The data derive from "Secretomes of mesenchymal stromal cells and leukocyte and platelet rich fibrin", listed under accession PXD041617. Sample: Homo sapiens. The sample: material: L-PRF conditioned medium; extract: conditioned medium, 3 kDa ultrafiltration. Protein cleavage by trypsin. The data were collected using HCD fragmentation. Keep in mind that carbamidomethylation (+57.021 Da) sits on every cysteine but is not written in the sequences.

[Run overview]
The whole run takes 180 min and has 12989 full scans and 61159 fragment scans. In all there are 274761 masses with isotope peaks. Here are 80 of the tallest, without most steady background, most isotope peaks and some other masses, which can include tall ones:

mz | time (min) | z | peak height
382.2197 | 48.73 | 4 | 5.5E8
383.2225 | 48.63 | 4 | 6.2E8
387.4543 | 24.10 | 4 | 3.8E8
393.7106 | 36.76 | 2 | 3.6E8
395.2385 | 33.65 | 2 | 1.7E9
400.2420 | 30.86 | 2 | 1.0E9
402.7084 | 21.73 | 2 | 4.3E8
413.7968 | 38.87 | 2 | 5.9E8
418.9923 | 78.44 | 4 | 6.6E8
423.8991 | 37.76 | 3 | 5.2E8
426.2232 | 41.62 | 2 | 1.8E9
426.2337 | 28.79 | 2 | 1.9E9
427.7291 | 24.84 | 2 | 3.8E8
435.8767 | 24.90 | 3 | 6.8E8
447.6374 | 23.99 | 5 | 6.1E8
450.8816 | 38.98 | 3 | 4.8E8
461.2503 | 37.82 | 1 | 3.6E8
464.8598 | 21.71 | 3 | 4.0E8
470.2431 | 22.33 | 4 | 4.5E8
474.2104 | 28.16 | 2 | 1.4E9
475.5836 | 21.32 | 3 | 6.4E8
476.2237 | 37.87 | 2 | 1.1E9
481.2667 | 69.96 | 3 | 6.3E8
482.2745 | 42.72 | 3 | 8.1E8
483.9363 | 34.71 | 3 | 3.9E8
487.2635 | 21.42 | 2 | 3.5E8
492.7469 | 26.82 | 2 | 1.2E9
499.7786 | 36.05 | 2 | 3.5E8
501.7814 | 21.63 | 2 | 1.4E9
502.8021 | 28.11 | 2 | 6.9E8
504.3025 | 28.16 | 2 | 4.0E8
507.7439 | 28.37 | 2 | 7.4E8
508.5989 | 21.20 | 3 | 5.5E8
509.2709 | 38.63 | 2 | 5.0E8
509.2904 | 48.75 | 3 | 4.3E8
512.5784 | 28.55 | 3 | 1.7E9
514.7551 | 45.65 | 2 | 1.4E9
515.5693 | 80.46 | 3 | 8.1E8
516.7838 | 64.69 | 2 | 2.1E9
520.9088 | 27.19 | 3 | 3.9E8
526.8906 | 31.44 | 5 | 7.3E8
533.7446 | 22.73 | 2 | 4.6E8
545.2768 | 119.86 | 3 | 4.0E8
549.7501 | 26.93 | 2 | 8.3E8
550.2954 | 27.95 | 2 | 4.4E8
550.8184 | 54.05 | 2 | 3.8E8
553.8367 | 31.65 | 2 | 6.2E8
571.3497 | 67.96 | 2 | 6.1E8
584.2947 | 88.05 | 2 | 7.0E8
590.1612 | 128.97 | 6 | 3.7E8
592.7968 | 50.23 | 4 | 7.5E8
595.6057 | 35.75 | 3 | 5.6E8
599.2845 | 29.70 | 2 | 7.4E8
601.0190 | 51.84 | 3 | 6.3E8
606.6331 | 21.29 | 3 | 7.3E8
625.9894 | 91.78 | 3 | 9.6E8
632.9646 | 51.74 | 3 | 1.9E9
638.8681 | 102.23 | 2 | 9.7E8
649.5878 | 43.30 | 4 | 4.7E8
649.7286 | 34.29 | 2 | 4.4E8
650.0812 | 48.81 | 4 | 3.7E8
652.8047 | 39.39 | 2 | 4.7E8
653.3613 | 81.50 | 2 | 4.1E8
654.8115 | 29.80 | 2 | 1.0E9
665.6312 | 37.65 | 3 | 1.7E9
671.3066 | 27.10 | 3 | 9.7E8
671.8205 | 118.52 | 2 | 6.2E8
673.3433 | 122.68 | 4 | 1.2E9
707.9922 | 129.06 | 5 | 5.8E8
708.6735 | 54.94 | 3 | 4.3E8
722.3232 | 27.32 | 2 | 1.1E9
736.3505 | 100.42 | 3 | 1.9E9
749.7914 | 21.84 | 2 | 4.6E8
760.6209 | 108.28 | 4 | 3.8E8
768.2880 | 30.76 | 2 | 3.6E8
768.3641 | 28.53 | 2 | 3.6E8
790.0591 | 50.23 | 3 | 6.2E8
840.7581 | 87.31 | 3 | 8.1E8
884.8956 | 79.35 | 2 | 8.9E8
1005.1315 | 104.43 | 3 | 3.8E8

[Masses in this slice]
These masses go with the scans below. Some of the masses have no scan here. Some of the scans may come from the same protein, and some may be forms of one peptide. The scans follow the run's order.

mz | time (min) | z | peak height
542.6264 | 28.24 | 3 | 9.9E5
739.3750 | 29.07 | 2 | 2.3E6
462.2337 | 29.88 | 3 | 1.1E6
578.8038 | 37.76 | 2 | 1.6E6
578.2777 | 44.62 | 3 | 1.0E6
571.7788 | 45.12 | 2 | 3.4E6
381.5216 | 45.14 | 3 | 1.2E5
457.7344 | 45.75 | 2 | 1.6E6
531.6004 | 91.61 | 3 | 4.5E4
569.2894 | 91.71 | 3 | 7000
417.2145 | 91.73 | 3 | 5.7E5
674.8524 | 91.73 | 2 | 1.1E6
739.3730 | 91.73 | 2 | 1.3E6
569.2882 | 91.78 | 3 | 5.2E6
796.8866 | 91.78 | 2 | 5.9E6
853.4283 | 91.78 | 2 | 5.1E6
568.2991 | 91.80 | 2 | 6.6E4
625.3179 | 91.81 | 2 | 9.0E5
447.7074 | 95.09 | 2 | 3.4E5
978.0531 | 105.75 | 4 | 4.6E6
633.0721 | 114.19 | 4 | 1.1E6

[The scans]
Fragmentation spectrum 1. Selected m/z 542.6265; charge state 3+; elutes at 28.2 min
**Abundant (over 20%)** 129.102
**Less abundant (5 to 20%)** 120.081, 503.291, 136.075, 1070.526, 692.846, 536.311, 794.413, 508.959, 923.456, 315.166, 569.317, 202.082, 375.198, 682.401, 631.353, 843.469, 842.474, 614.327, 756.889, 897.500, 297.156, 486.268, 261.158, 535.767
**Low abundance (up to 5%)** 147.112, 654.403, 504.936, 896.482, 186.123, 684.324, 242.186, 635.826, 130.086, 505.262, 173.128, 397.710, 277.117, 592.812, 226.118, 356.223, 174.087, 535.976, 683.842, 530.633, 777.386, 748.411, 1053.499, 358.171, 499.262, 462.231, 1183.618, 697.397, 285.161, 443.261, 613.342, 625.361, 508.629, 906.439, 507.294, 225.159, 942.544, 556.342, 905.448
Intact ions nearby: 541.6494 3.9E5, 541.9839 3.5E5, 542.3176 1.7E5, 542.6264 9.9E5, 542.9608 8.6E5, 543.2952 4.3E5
Call: LKNSLFEYQKNNK, confident, 99%
From: Fibrinogen alpha chain (FGA, P02671)
Identified fragments:
ion	m/z
Imm-F	120.081
y1-H2O	129.102
y1-NH3	130.086
Imm-Y	136.075
y1	147.112
int. NS-CO	174.087
int. NS	202.082
b2-NH3	225.159
b2	242.186
y2	261.158
int. FE	277.117
int. NSL-H2O	297.156
int. NSL	315.166
b3	356.223
y3-NH3	358.171
y3	375.198
y6 2+	397.710
b4	443.261
y7 2+	462.231
y4-NH3	486.268
y4	503.291
y8 2+	535.767
b5	556.342
y5-NH3	614.327
y5	631.353
y10 2+	635.826
y11-H2O 2+	683.842
y11-NH3 2+	684.324
y11 2+	692.846
y12 2+	756.889
y6-NH3	777.386
y6	794.413
y7-H2O	905.448
y7-NH3	906.439
y7	923.456
y8-NH3	1053.499
y8	1070.526
y9	1183.618

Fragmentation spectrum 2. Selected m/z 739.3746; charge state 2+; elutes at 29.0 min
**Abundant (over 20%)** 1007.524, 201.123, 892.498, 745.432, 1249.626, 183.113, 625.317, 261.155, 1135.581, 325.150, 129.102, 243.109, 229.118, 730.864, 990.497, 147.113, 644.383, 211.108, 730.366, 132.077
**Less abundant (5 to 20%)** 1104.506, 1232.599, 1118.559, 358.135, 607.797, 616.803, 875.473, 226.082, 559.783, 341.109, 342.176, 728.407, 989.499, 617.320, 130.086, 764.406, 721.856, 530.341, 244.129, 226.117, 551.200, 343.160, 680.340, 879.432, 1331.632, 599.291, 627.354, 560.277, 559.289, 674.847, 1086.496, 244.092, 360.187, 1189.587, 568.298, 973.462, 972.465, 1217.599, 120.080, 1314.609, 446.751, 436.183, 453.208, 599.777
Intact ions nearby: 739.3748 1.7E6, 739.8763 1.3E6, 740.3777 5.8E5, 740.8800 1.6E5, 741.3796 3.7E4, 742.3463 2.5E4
Call: EVNQDFTNRINK, confident, 99%
From: Fibrinogen alpha chain (FGA, P02671)
Identified fragments:
ion	m/z
Imm-F	120.080
y1-H2O	129.102
y1-NH3	130.086
y1	147.113
a2	201.123
b2-H2O	211.108
b2	229.118
int. NQ	243.109
int. QD	244.092
y2-NH3	244.129
y2	261.155
b3-H2O	325.150
int. VNQ	342.176
b3	343.160
int. NQD	358.135
y7 2+	446.751
b4-H2O	453.208
y4	530.341
y9-H2O 2+	559.289
y9-NH3 2+	559.783
y9 2+	568.298
y10-NH3 2+	616.803
y10 2+	625.317
y5-NH3	627.354
y5	644.383
y11 2+	674.847
y6-NH3	728.407
p-H2O 2+	730.366
p-NH3 2+	730.864
y6	745.432
y7-NH3	875.473
y7	892.498
y8-NH3	990.497
y8	1007.524
b9-H2O	1086.496
b9	1104.506
y9-NH3	1118.559
y9	1135.581
a10	1189.587
b10	1217.599
y10-NH3	1232.599
y10	1249.626
b11-NH3	1314.609
b11	1331.632

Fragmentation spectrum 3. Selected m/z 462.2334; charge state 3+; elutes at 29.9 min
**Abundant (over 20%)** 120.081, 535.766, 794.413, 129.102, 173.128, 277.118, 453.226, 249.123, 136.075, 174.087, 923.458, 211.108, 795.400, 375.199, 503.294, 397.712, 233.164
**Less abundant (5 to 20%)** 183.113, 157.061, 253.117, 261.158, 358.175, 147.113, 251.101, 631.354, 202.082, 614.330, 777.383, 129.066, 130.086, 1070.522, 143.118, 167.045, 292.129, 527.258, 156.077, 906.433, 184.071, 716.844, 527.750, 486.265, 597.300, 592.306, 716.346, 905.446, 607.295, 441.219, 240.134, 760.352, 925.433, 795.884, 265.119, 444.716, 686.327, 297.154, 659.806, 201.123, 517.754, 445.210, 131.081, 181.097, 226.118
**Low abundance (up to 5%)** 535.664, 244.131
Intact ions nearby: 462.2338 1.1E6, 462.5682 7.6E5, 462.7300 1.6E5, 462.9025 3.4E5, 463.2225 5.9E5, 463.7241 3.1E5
Relative to scan 1, the neutral mass is about 241.18 Da lighter. The peaks in common include that scan's y3, y4, y5, y6, y6 2+, y7, y8 and y8 2+. Moved by the same mass: scan 1's b4 to 202.082 (b2 here).
Call: NSLFEYQKNNK, confident, 99%
From: Fibrinogen alpha chain (FGA, P02671)
Identified fragments:
ion	m/z
Imm-F	120.081
y1-H2O	129.102
y1-NH3	130.086
y2 2+	131.081
Imm-Y	136.075
y1	147.113
int. SL-CO	173.128
a2	174.087
int. SL-H2O	183.113
b2-H2O	184.071
int. SL	201.123
b2	202.082
y2-NH3	244.131
int. FE-CO	249.123
y2	261.158
int. FE	277.118
int. YQ	292.129
b3-H2O	297.154
y3-NH3	358.175
y3	375.199
y6 2+	397.712
b4-NH3	445.210
y7-H2O 2+	453.226
y4-NH3	486.265
y4	503.294
y8-NH3 2+	527.258
y8 2+	535.766
y9 2+	592.306
y5-NH3	614.330
y5	631.354
y6-NH3	777.383
y6	794.413
y7-H2O	905.446
y7-NH3	906.433
y7	923.458
y8	1070.522

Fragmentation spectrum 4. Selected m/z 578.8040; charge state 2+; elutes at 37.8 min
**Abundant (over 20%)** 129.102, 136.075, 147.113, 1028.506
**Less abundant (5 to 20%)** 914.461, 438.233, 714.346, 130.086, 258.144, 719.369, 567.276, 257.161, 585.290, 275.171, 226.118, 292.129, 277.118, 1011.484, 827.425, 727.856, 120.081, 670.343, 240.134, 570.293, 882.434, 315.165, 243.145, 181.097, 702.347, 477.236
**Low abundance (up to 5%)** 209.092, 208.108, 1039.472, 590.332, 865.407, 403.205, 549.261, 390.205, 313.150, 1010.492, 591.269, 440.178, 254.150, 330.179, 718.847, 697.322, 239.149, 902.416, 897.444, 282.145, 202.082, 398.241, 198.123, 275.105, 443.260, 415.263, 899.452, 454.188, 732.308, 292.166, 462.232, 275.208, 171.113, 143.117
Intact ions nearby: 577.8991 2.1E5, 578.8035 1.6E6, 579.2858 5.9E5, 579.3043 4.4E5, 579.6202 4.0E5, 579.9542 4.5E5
Call: KNSLFEYQK, confident, 99%
From: Fibrinogen alpha chain (FGA, P02671)
Identified fragments:
ion	m/z
Imm-F	120.081
y1-H2O	129.102
y1-NH3	130.086
Imm-Y	136.075
y1	147.113
int. NS	202.082
b2-NH3	226.118
b2	243.145
y2-H2O	257.161
y2-NH3	258.144
y2	275.171
int. FE	277.118
int. YQ	292.129
b3-NH3	313.150
int. NSL	315.165
b3	330.179
int. LFE	390.205
a4	415.263
y3	438.233
int. FEY	440.178
b4	443.260
int. NSLF	462.232
int. SLFE	477.236
y4-H2O	549.261
y4	567.276
p-NH3 2+	570.293
b5	590.332
y5-NH3	697.322
b6-NH3	702.347
y5	714.346
b6	719.369
y6	827.425
b7-NH3	865.407
b7	882.434
y7	914.461
b8	1010.492
y8-NH3	1011.484
y8	1028.506

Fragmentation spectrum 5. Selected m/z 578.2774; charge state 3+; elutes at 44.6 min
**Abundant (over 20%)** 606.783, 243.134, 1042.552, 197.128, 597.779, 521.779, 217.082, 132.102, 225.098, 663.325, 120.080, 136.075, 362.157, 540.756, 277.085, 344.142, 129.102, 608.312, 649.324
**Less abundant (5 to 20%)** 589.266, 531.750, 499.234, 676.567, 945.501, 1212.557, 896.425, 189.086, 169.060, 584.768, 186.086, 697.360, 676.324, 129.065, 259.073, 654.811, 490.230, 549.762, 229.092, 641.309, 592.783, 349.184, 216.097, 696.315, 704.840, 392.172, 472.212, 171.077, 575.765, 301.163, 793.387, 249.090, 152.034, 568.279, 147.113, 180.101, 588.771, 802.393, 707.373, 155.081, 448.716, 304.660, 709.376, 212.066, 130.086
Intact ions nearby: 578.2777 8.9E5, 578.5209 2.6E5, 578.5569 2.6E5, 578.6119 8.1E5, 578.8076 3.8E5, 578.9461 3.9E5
Call: NNKDSHSLTTNIM[Oxidation]EI, confident, 99%
From: Fibrinogen alpha chain (FGA, P02671)
Identified fragments:
ion	m/z
y1	132.102
b2-NH3	212.066
b2	229.092
y2-H2O	243.134
b7 2+	392.172
b8 2+	448.716
b4	472.212
b9-H2O 2+	490.230
b9 2+	499.234
b10-H2O 2+	540.756
b10 2+	549.762
b11-H2O 2+	597.779
b11 2+	606.783
b12-NH3 2+	654.811
b12 2+	663.325
b6	696.315
b8	896.425
b11	1212.557

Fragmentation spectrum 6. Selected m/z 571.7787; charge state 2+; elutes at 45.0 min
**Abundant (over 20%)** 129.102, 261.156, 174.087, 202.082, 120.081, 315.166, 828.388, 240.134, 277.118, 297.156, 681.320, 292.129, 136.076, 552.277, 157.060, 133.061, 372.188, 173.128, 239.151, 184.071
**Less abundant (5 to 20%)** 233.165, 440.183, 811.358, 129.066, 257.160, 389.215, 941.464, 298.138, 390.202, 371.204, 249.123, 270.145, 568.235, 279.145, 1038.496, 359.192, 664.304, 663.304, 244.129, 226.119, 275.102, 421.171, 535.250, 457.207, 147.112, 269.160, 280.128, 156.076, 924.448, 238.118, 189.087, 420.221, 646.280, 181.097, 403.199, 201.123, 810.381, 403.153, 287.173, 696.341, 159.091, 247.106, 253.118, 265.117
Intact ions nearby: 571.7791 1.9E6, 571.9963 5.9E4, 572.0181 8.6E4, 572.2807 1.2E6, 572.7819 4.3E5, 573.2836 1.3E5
Against scan 3, the neutral mass is about 242.14 Da lighter. Recurring here: scan 3's b2. Shifted by that mass: that scan's y3 to 133.061 (y1 here), y4 to 261.156 (y2 here), y5 to 389.215 (y3 here), y6 to 552.277 (y4 here), y7 to 681.320 (y5 here).
Call: NSLFEYQKN, confident, 99%
From: Fibrinogen alpha chain (FGA, P02671)
Identified fragments:
ion	m/z
Imm-F	120.081
y1	133.061
Imm-Y	136.076
int. SL-CO	173.128
a2	174.087
b2-H2O	184.071
int. SL	201.123
b2	202.082
y2-NH3	244.129
int. FE-CO	249.123
int. QK	257.160
y2	261.156
int. FE	277.118
a3	287.173
int. YQ	292.129
b3-H2O	297.156
b3-NH3	298.138
b3	315.166
y3-H2O	371.204
y3-NH3	372.188
y3	389.215
int. LFE	390.202
int. YQK	420.221
int. EYQ	421.171
int. FEY	440.183
y4-NH3	535.250
y4	552.277
y5-H2O	663.304
y5	681.320
y6-H2O	810.381
y6-NH3	811.358
y6	828.388
y7-NH3	924.448
y7	941.464

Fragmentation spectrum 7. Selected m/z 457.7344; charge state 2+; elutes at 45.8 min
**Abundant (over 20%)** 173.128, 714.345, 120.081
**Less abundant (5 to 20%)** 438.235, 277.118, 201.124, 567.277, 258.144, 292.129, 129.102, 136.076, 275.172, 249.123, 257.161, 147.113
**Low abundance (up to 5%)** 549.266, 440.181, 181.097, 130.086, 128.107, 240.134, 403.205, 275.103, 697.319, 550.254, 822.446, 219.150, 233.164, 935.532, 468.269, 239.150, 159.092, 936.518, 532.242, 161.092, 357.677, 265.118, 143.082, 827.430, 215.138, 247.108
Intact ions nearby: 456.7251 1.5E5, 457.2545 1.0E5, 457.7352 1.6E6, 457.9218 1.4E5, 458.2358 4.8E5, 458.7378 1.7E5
Against scan 4, this peptide measures about 242.14 Da lighter. Shared peaks include scan 4's y1, y2, y3, y4, y5 and y6. Shifted by that mass: that scan's b4 to 201.124 (b2 here).
Call: SLFEYQK, confident, 99%
From: Fibrinogen alpha chain (FGA, P02671)
Identified fragments:
ion	m/z
Imm-F	120.081
y1-H2O	129.102
y1-NH3	130.086
Imm-Y	136.076
y1	147.113
a2	173.128
b2	201.124
int. FE-CO	249.123
y2-H2O	257.161
y2-NH3	258.144
y2	275.172
int. FE	277.118
int. YQ	292.129
y5 2+	357.677
y3	438.235
int. FEY	440.181
y4-H2O	549.266
y4-NH3	550.254
y4	567.277
y5-NH3	697.319
y5	714.345
y6	827.430

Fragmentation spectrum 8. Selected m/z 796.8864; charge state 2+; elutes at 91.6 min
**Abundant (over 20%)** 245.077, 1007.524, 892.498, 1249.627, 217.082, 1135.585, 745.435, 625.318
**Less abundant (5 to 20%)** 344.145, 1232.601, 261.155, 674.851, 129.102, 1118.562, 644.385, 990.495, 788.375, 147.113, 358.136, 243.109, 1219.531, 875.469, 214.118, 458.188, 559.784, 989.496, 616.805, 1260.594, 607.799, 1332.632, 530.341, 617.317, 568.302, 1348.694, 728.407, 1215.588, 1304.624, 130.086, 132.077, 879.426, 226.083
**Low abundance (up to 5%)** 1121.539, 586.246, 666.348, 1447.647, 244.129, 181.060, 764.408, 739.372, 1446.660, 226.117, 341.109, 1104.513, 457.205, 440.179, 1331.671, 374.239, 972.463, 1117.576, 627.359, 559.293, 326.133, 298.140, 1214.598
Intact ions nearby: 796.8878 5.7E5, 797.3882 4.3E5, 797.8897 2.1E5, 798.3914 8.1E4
Relative to scan 2, this peptide measures about 115.02 Da heavier. Shared peaks include scan 2's y6, y7, y8, y9, y9 2+, y10, y10 2+ and y11 2+. Moved by the same mass: that scan's b2 to 344.145 (b3 here), b3 to 458.188 (b4 here), b9 to 1219.531 (b10 here), b11 to 1446.660 (b12 here).
Call: DEVNQDFTNRINK, confident, 99%
From: Fibrinogen alpha chain (FGA, P02671)
Identified fragments:
ion	m/z
y1-H2O	129.102
y1-NH3	130.086
y1	147.113
int. VN	214.118
a2	217.082
int. NQ	243.109
y2-NH3	244.129
b2	245.077
y2	261.155
b3-H2O	326.133
b3	344.145
int. NQD	358.136
y3	374.239
b4-H2O	440.179
int. VNQD	457.205
b4	458.188
y4	530.341
y9-H2O 2+	559.293
y9-NH3 2+	559.784
y9 2+	568.302
b5	586.246
y10-NH3 2+	616.805
y10 2+	625.318
y5-NH3	627.359
y5	644.385
y11 2+	674.851
y6-NH3	728.407
y12 2+	739.372
y6	745.435
p-NH3 2+	788.375
y7-NH3	875.469
y7	892.498
y8-NH3	990.495
y8	1007.524
y9-H2O	1117.576
y9-NH3	1118.562
y9	1135.585
b10	1219.531
y10-NH3	1232.601
y10	1249.627
y11-NH3	1331.671
y11	1348.694
b12	1446.660

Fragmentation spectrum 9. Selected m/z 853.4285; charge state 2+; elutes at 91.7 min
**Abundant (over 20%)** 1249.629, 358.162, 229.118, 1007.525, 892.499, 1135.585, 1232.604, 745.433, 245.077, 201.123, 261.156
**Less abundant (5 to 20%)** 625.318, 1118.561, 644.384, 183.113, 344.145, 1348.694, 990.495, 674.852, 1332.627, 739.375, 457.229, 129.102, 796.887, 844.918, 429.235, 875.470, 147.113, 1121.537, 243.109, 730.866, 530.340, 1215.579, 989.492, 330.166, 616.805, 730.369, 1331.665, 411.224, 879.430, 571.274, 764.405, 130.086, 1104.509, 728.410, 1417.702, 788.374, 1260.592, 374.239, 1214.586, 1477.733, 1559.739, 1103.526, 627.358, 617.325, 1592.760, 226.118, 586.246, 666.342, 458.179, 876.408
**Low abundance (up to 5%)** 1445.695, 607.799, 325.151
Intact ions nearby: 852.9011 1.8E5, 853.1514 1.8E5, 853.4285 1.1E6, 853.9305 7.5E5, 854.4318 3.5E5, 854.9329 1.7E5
Against scan 8, this peptide measures about 113.08 Da heavier. The two peak together, so the shorter may have broken off the longer in the ion source. Shared peaks include scan 8's y7, y8, y9, y10, y10 2+, y11, y11 2+ and y12 2+. Moved by the same mass: that scan's b2 to 358.162 (b3 here), b3 to 457.229 (b4 here), b4 to 571.274 (b5 here), b10 to 1332.627 (b11 here), b12 to 1559.739 (b13 here).
Call: IDEVNQDFTNRINK, confident, 99%
From: Fibrinogen alpha chain (FGA, P02671)
Identified fragments:
ion	m/z
y1-H2O	129.102
y1-NH3	130.086
y1	147.113
a2	201.123
b2	229.118
int. NQ	243.109
int. DE	245.077
y2	261.156
a3	330.166
int. DEV	344.145
b3	358.162
y3	374.239
a4	429.235
b4	457.229
y4	530.340
b5	571.274
y10-NH3 2+	616.805
y10 2+	625.318
y5-NH3	627.358
y5	644.384
y11-NH3 2+	666.342
y11 2+	674.852
y6-NH3	728.410
y12-H2O 2+	730.369
y12-NH3 2+	730.866
y12 2+	739.375
y6	745.433
y13-NH3 2+	788.374
y13 2+	796.887
p-NH3 2+	844.918
y7-NH3	875.470
y7	892.499
y8-NH3	990.495
y8	1007.525
y9-NH3	1118.561
y9	1135.585
y10-NH3	1232.604
y10	1249.629
y11-NH3	1331.665
b11	1332.627
y11	1348.694
a12	1417.702
b12	1445.695
y12	1477.733
b13	1559.739
y13	1592.760

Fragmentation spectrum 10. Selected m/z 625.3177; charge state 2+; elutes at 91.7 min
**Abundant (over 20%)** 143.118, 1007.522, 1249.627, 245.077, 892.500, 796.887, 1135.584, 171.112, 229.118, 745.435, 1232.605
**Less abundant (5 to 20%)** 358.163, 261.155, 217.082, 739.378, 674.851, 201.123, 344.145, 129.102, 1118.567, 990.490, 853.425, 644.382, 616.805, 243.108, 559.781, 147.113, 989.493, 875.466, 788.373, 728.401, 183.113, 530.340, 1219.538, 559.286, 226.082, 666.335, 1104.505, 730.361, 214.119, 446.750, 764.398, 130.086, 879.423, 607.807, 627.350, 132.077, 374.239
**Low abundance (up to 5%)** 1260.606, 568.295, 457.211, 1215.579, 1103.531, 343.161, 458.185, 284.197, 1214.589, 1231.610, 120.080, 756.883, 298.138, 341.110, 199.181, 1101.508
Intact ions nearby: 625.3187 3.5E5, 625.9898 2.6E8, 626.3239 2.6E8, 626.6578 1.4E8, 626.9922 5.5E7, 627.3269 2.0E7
Compared with scan 2, the neutral mass is about 228.11 Da lighter. Shared peaks include that scan's y4, y5, y6, y7, y7 2+, y8, y9 and y9 2+. Moved by the same mass: scan 2's b11 to 1103.531 (b9 here).
Call: NQDFTNRINK, confident, 99%
From: Fibrinogen alpha chain (FGA, P02671)
Identified fragments:
ion	m/z
Imm-F	120.080
y1-H2O	129.102
y1-NH3	130.086
y1	147.113
b2-NH3	226.082
b2	243.108
y2	261.155
b3-NH3	341.110
y3	374.239
y7 2+	446.750
y4	530.340
y9-H2O 2+	559.286
y9-NH3 2+	559.781
y9 2+	568.295
p-NH3 2+	616.805
y5-NH3	627.350
y5	644.382
y6-NH3	728.401
y6	745.435
y7-NH3	875.466
y7	892.500
y8-NH3	990.490
y8	1007.522
b9	1103.531
y9-NH3	1118.567
y9	1135.584
p	1249.627

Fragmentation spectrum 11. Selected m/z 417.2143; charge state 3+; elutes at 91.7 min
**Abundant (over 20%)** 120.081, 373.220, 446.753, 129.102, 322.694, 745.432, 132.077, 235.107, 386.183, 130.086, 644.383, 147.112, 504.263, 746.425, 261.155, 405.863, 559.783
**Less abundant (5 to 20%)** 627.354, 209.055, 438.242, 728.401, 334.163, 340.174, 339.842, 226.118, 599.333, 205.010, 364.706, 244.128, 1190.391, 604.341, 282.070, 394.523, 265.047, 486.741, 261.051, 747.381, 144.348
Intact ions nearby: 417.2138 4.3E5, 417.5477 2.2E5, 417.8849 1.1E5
Same neutral mass as scan 10, at another charge and at about the same time. Shared peaks include that scan's y1, y2, y5, y6 and y7 2+.
Call: NQDFTNRINK, confident, 99%
From: Fibrinogen alpha chain (FGA, P02671)
Identified fragments:
ion	m/z
Imm-F	120.081
y1-H2O	129.102
y1-NH3	130.086
y1	147.112
y2-NH3	244.128
y2	261.155
y5 2+	322.694
y6-NH3 2+	364.706
y6 2+	373.220
y7-NH3 2+	438.242
y7 2+	446.753
y8 2+	504.263
y9-NH3 2+	559.783
y5-NH3	627.354
y5	644.383
y6-NH3	728.401
y6	745.432

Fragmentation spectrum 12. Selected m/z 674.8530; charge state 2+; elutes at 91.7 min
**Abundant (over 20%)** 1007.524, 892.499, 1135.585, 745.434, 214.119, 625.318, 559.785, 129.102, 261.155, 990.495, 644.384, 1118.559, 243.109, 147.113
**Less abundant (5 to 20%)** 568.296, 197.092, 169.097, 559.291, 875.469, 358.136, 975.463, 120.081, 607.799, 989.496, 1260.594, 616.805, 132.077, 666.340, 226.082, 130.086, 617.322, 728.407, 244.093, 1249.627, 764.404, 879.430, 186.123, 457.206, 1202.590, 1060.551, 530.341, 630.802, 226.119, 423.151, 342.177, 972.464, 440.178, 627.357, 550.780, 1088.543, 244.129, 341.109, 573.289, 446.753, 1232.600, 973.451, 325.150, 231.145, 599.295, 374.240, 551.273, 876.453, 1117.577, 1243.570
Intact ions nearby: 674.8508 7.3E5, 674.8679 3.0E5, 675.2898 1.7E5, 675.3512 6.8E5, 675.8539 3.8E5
Relative to scan 11, this peptide measures about 99.07 Da heavier. The two peak together, so the shorter may have broken off the longer in the ion source. Shared peaks include that scan's y1, y2, y5, y6 and y7 2+.
Call: VNQDFTNRINK, confident, 99%
From: Fibrinogen alpha chain (FGA, P02671)
Identified fragments:
ion	m/z
Imm-F	120.081
y1-H2O	129.102
y1-NH3	130.086
y1	147.113
a2	186.123
b2-NH3	197.092
b2	214.119
int. NQ	243.109
int. QD	244.093
y2-NH3	244.129
y2	261.155
b3-NH3	325.150
b3	342.177
int. NQD	358.136
y3	374.240
b4-NH3	440.178
y7 2+	446.753
b4	457.206
y4	530.341
y9-H2O 2+	559.291
y9-NH3 2+	559.785
y9 2+	568.296
y10-NH3 2+	616.805
y10 2+	625.318
y5-NH3	627.357
y5	644.384
p-NH3 2+	666.340
y6-NH3	728.407
y6	745.434
y7-NH3	875.469
y7	892.499
b8	975.463
y8-NH3	990.495
y8	1007.524
a9	1060.551
b9	1088.543
y9-H2O	1117.577
y9-NH3	1118.559
y9	1135.585
b10	1202.590
y10-NH3	1232.600
y10	1249.627

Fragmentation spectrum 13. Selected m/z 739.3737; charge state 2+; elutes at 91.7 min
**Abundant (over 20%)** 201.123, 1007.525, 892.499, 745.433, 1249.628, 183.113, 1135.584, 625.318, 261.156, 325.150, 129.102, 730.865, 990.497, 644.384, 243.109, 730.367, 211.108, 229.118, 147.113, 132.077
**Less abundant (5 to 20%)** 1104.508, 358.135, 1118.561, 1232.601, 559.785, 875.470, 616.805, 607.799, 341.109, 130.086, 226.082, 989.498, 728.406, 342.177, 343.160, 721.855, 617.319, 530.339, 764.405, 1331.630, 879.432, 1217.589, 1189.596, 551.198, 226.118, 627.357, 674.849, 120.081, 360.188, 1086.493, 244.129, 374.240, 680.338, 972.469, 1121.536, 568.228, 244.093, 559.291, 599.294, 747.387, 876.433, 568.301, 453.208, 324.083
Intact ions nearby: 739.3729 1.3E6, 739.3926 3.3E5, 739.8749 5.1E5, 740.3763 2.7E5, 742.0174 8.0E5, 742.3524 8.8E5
The same precursor as scan 2, but 63 min later. The peaks in common include that scan's y6, y7, y8, y9, y9 2+, y10, y10 2+ and y11 2+.
Call: EVNQDFTNRINK, confident, 99%
From: Fibrinogen alpha chain (FGA, P02671)
Identified fragments:
ion	m/z
Imm-F	120.081
y1-H2O	129.102
y1-NH3	130.086
y1	147.113
a2	201.123
b2-H2O	211.108
b2	229.118
int. NQ	243.109
int. QD	244.093
y2-NH3	244.129
y2	261.156
b3-H2O	325.150
int. VNQ	342.177
b3	343.160
int. NQD	358.135
y3	374.240
b4-H2O	453.208
y4	530.339
y9-H2O 2+	559.291
y9-NH3 2+	559.785
y9 2+	568.301
y10-NH3 2+	616.805
y10 2+	625.318
y5-NH3	627.357
y5	644.384
y11 2+	674.849
y6-NH3	728.406
p-H2O 2+	730.367
p-NH3 2+	730.865
y6	745.433
y7-NH3	875.470
y7	892.499
y8-NH3	990.497
y8	1007.525
b9-H2O	1086.493
b9	1104.508
y9-NH3	1118.561
y9	1135.584
a10	1189.596
b10	1217.589
y10-NH3	1232.601
y10	1249.628
b11	1331.630

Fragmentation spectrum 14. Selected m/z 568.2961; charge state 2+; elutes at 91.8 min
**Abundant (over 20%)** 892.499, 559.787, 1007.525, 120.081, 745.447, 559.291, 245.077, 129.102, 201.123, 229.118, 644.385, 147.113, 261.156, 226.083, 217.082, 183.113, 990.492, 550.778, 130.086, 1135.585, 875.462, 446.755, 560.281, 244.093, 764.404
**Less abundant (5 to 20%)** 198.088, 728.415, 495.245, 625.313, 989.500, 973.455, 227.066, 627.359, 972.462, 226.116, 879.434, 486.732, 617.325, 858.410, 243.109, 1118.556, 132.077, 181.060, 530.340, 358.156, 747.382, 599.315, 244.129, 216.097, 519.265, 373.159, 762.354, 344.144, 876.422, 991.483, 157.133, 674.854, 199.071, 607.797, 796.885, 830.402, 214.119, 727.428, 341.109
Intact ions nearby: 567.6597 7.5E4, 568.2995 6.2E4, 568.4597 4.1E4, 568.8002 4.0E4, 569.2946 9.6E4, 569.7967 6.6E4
Against scan 10, the neutral mass is about 114.04 Da lighter. The two peak together, so the shorter may have broken off the longer in the ion source. The peaks in common include scan 10's y1, y2, y4, y5, y7, y7 2+ and y8.
Call: QDFTNRINK, confident, 99%
From: Fibrinogen alpha chain (FGA, P02671)
Identified fragments:
ion	m/z
Imm-F	120.081
y1-H2O	129.102
y1-NH3	130.086
y1	147.113
a2	216.097
b2-H2O	226.083
b2-NH3	227.066
b2	244.093
y2-NH3	244.129
y2	261.156
y7 2+	446.755
b8-NH3 2+	486.732
b8 2+	495.245
int. FTNR	519.265
y4	530.340
p-H2O 2+	559.291
p-NH3 2+	559.787
y5-NH3	627.359
y5	644.385
y6-H2O	727.428
b6	762.354
b7-NH3	858.410
y7	892.499
b8-NH3	972.462
y8-NH3	990.492
y8	1007.525
p	1135.585

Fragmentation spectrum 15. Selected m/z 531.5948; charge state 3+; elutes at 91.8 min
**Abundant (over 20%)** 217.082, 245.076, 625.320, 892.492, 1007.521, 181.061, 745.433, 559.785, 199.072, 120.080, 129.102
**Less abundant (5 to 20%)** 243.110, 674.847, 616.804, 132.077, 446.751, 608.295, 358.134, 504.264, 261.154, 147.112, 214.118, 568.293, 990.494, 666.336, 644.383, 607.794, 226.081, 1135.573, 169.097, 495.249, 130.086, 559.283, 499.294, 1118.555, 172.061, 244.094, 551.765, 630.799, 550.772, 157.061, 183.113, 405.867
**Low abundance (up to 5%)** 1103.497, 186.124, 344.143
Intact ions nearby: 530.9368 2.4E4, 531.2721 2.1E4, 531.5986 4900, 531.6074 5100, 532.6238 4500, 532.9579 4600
The same neutral mass as scan 8, in a different charge state and at about the same time. The peaks in common include that scan's y5, y6, y7, y8, y9, y9 2+, y10 2+ and y11 2+.
Call: DEVNQDFTNRINK, confident, 99%
From: Fibrinogen alpha chain (FGA, P02671)
Identified fragments:
ion	m/z
Imm-F	120.080
y1-H2O	129.102
y1-NH3	130.086
y1	147.112
int. VN-CO	186.124
int. VN	214.118
a2	217.082
b2	245.076
y2	261.154
b3	344.143
int. NQD	358.134
y7 2+	446.751
y8 2+	504.264
y9-H2O 2+	559.283
y9-NH3 2+	559.785
y9 2+	568.293
y10-NH3 2+	616.804
y10 2+	625.320
y5	644.383
y11-NH3 2+	666.336
y11 2+	674.847
y6	745.433
y7	892.492
y8-NH3	990.494
y8	1007.521
y9-NH3	1118.555
y9	1135.573

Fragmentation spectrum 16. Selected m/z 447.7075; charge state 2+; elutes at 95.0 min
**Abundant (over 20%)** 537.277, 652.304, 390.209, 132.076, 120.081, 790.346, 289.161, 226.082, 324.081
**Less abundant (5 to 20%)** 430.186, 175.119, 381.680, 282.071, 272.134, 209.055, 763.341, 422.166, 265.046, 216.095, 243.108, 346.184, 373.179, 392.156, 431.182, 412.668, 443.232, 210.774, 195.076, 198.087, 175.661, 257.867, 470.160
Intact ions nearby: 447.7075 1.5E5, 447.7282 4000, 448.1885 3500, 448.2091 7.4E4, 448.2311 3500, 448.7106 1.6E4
Compared with scan 10, this peptide measures about 355.22 Da lighter. The peaks in common include that scan's b2. Shifted by that mass: that scan's y4 to 175.119 (y1 here), y5 to 289.161 (y2 here), y6 to 390.209 (y3 here), y7 to 537.277 (y4 here), y8 to 652.304 (y5 here).
Call: NQDFTNR, confident, 99%
From: Fibrinogen alpha chain (FGA, P02671)
Identified fragments:
ion	m/z
Imm-F	120.081
y1	175.119
int. TN-H2O	198.087
int. TN	216.095
b2-NH3	226.082
b2	243.108
y2-NH3	272.134
y2	289.161
y3-NH3	373.179
y6-H2O 2+	381.680
y3	390.209
y4	537.277
y5	652.304
y6-NH3	763.341

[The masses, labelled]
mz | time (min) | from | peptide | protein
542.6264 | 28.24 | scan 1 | LKNSLFEYQKNNK | FGA
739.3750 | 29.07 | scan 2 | EVNQDFTNRINK | FGA
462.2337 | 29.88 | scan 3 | NSLFEYQKNNK | FGA
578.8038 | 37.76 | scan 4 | KNSLFEYQK | FGA
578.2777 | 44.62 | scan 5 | NNKDSHSLTTNIM[Oxidation]EI | FGA
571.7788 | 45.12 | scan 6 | NSLFEYQKN | FGA
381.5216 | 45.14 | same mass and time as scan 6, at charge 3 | NSLFEYQKN | FGA
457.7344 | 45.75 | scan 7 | SLFEYQK | FGA
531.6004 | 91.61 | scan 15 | DEVNQDFTNRINK | FGA
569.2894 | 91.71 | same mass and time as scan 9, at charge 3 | IDEVNQDFTNRINK | FGA
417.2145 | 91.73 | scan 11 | NQDFTNRINK | FGA
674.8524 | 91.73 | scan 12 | VNQDFTNRINK | FGA
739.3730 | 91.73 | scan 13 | EVNQDFTNRINK | FGA
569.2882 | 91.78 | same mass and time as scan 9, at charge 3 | IDEVNQDFTNRINK | FGA
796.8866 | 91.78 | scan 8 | DEVNQDFTNRINK | FGA
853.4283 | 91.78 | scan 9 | IDEVNQDFTNRINK | FGA
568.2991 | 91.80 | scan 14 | QDFTNRINK | FGA
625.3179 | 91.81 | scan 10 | NQDFTNRINK | FGA
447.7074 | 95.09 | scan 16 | NQDFTNR | FGA
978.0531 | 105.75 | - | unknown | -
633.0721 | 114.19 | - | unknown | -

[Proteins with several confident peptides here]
- Scans 1, 2, 3, 4, 5, 6, 7, 8, 9, 10, 11, 12, 13, 14, 15 and 16: 13 peptides of Fibrinogen alpha chain (FGA, P02671). These scans cover residues 74-112 of its 866 residues.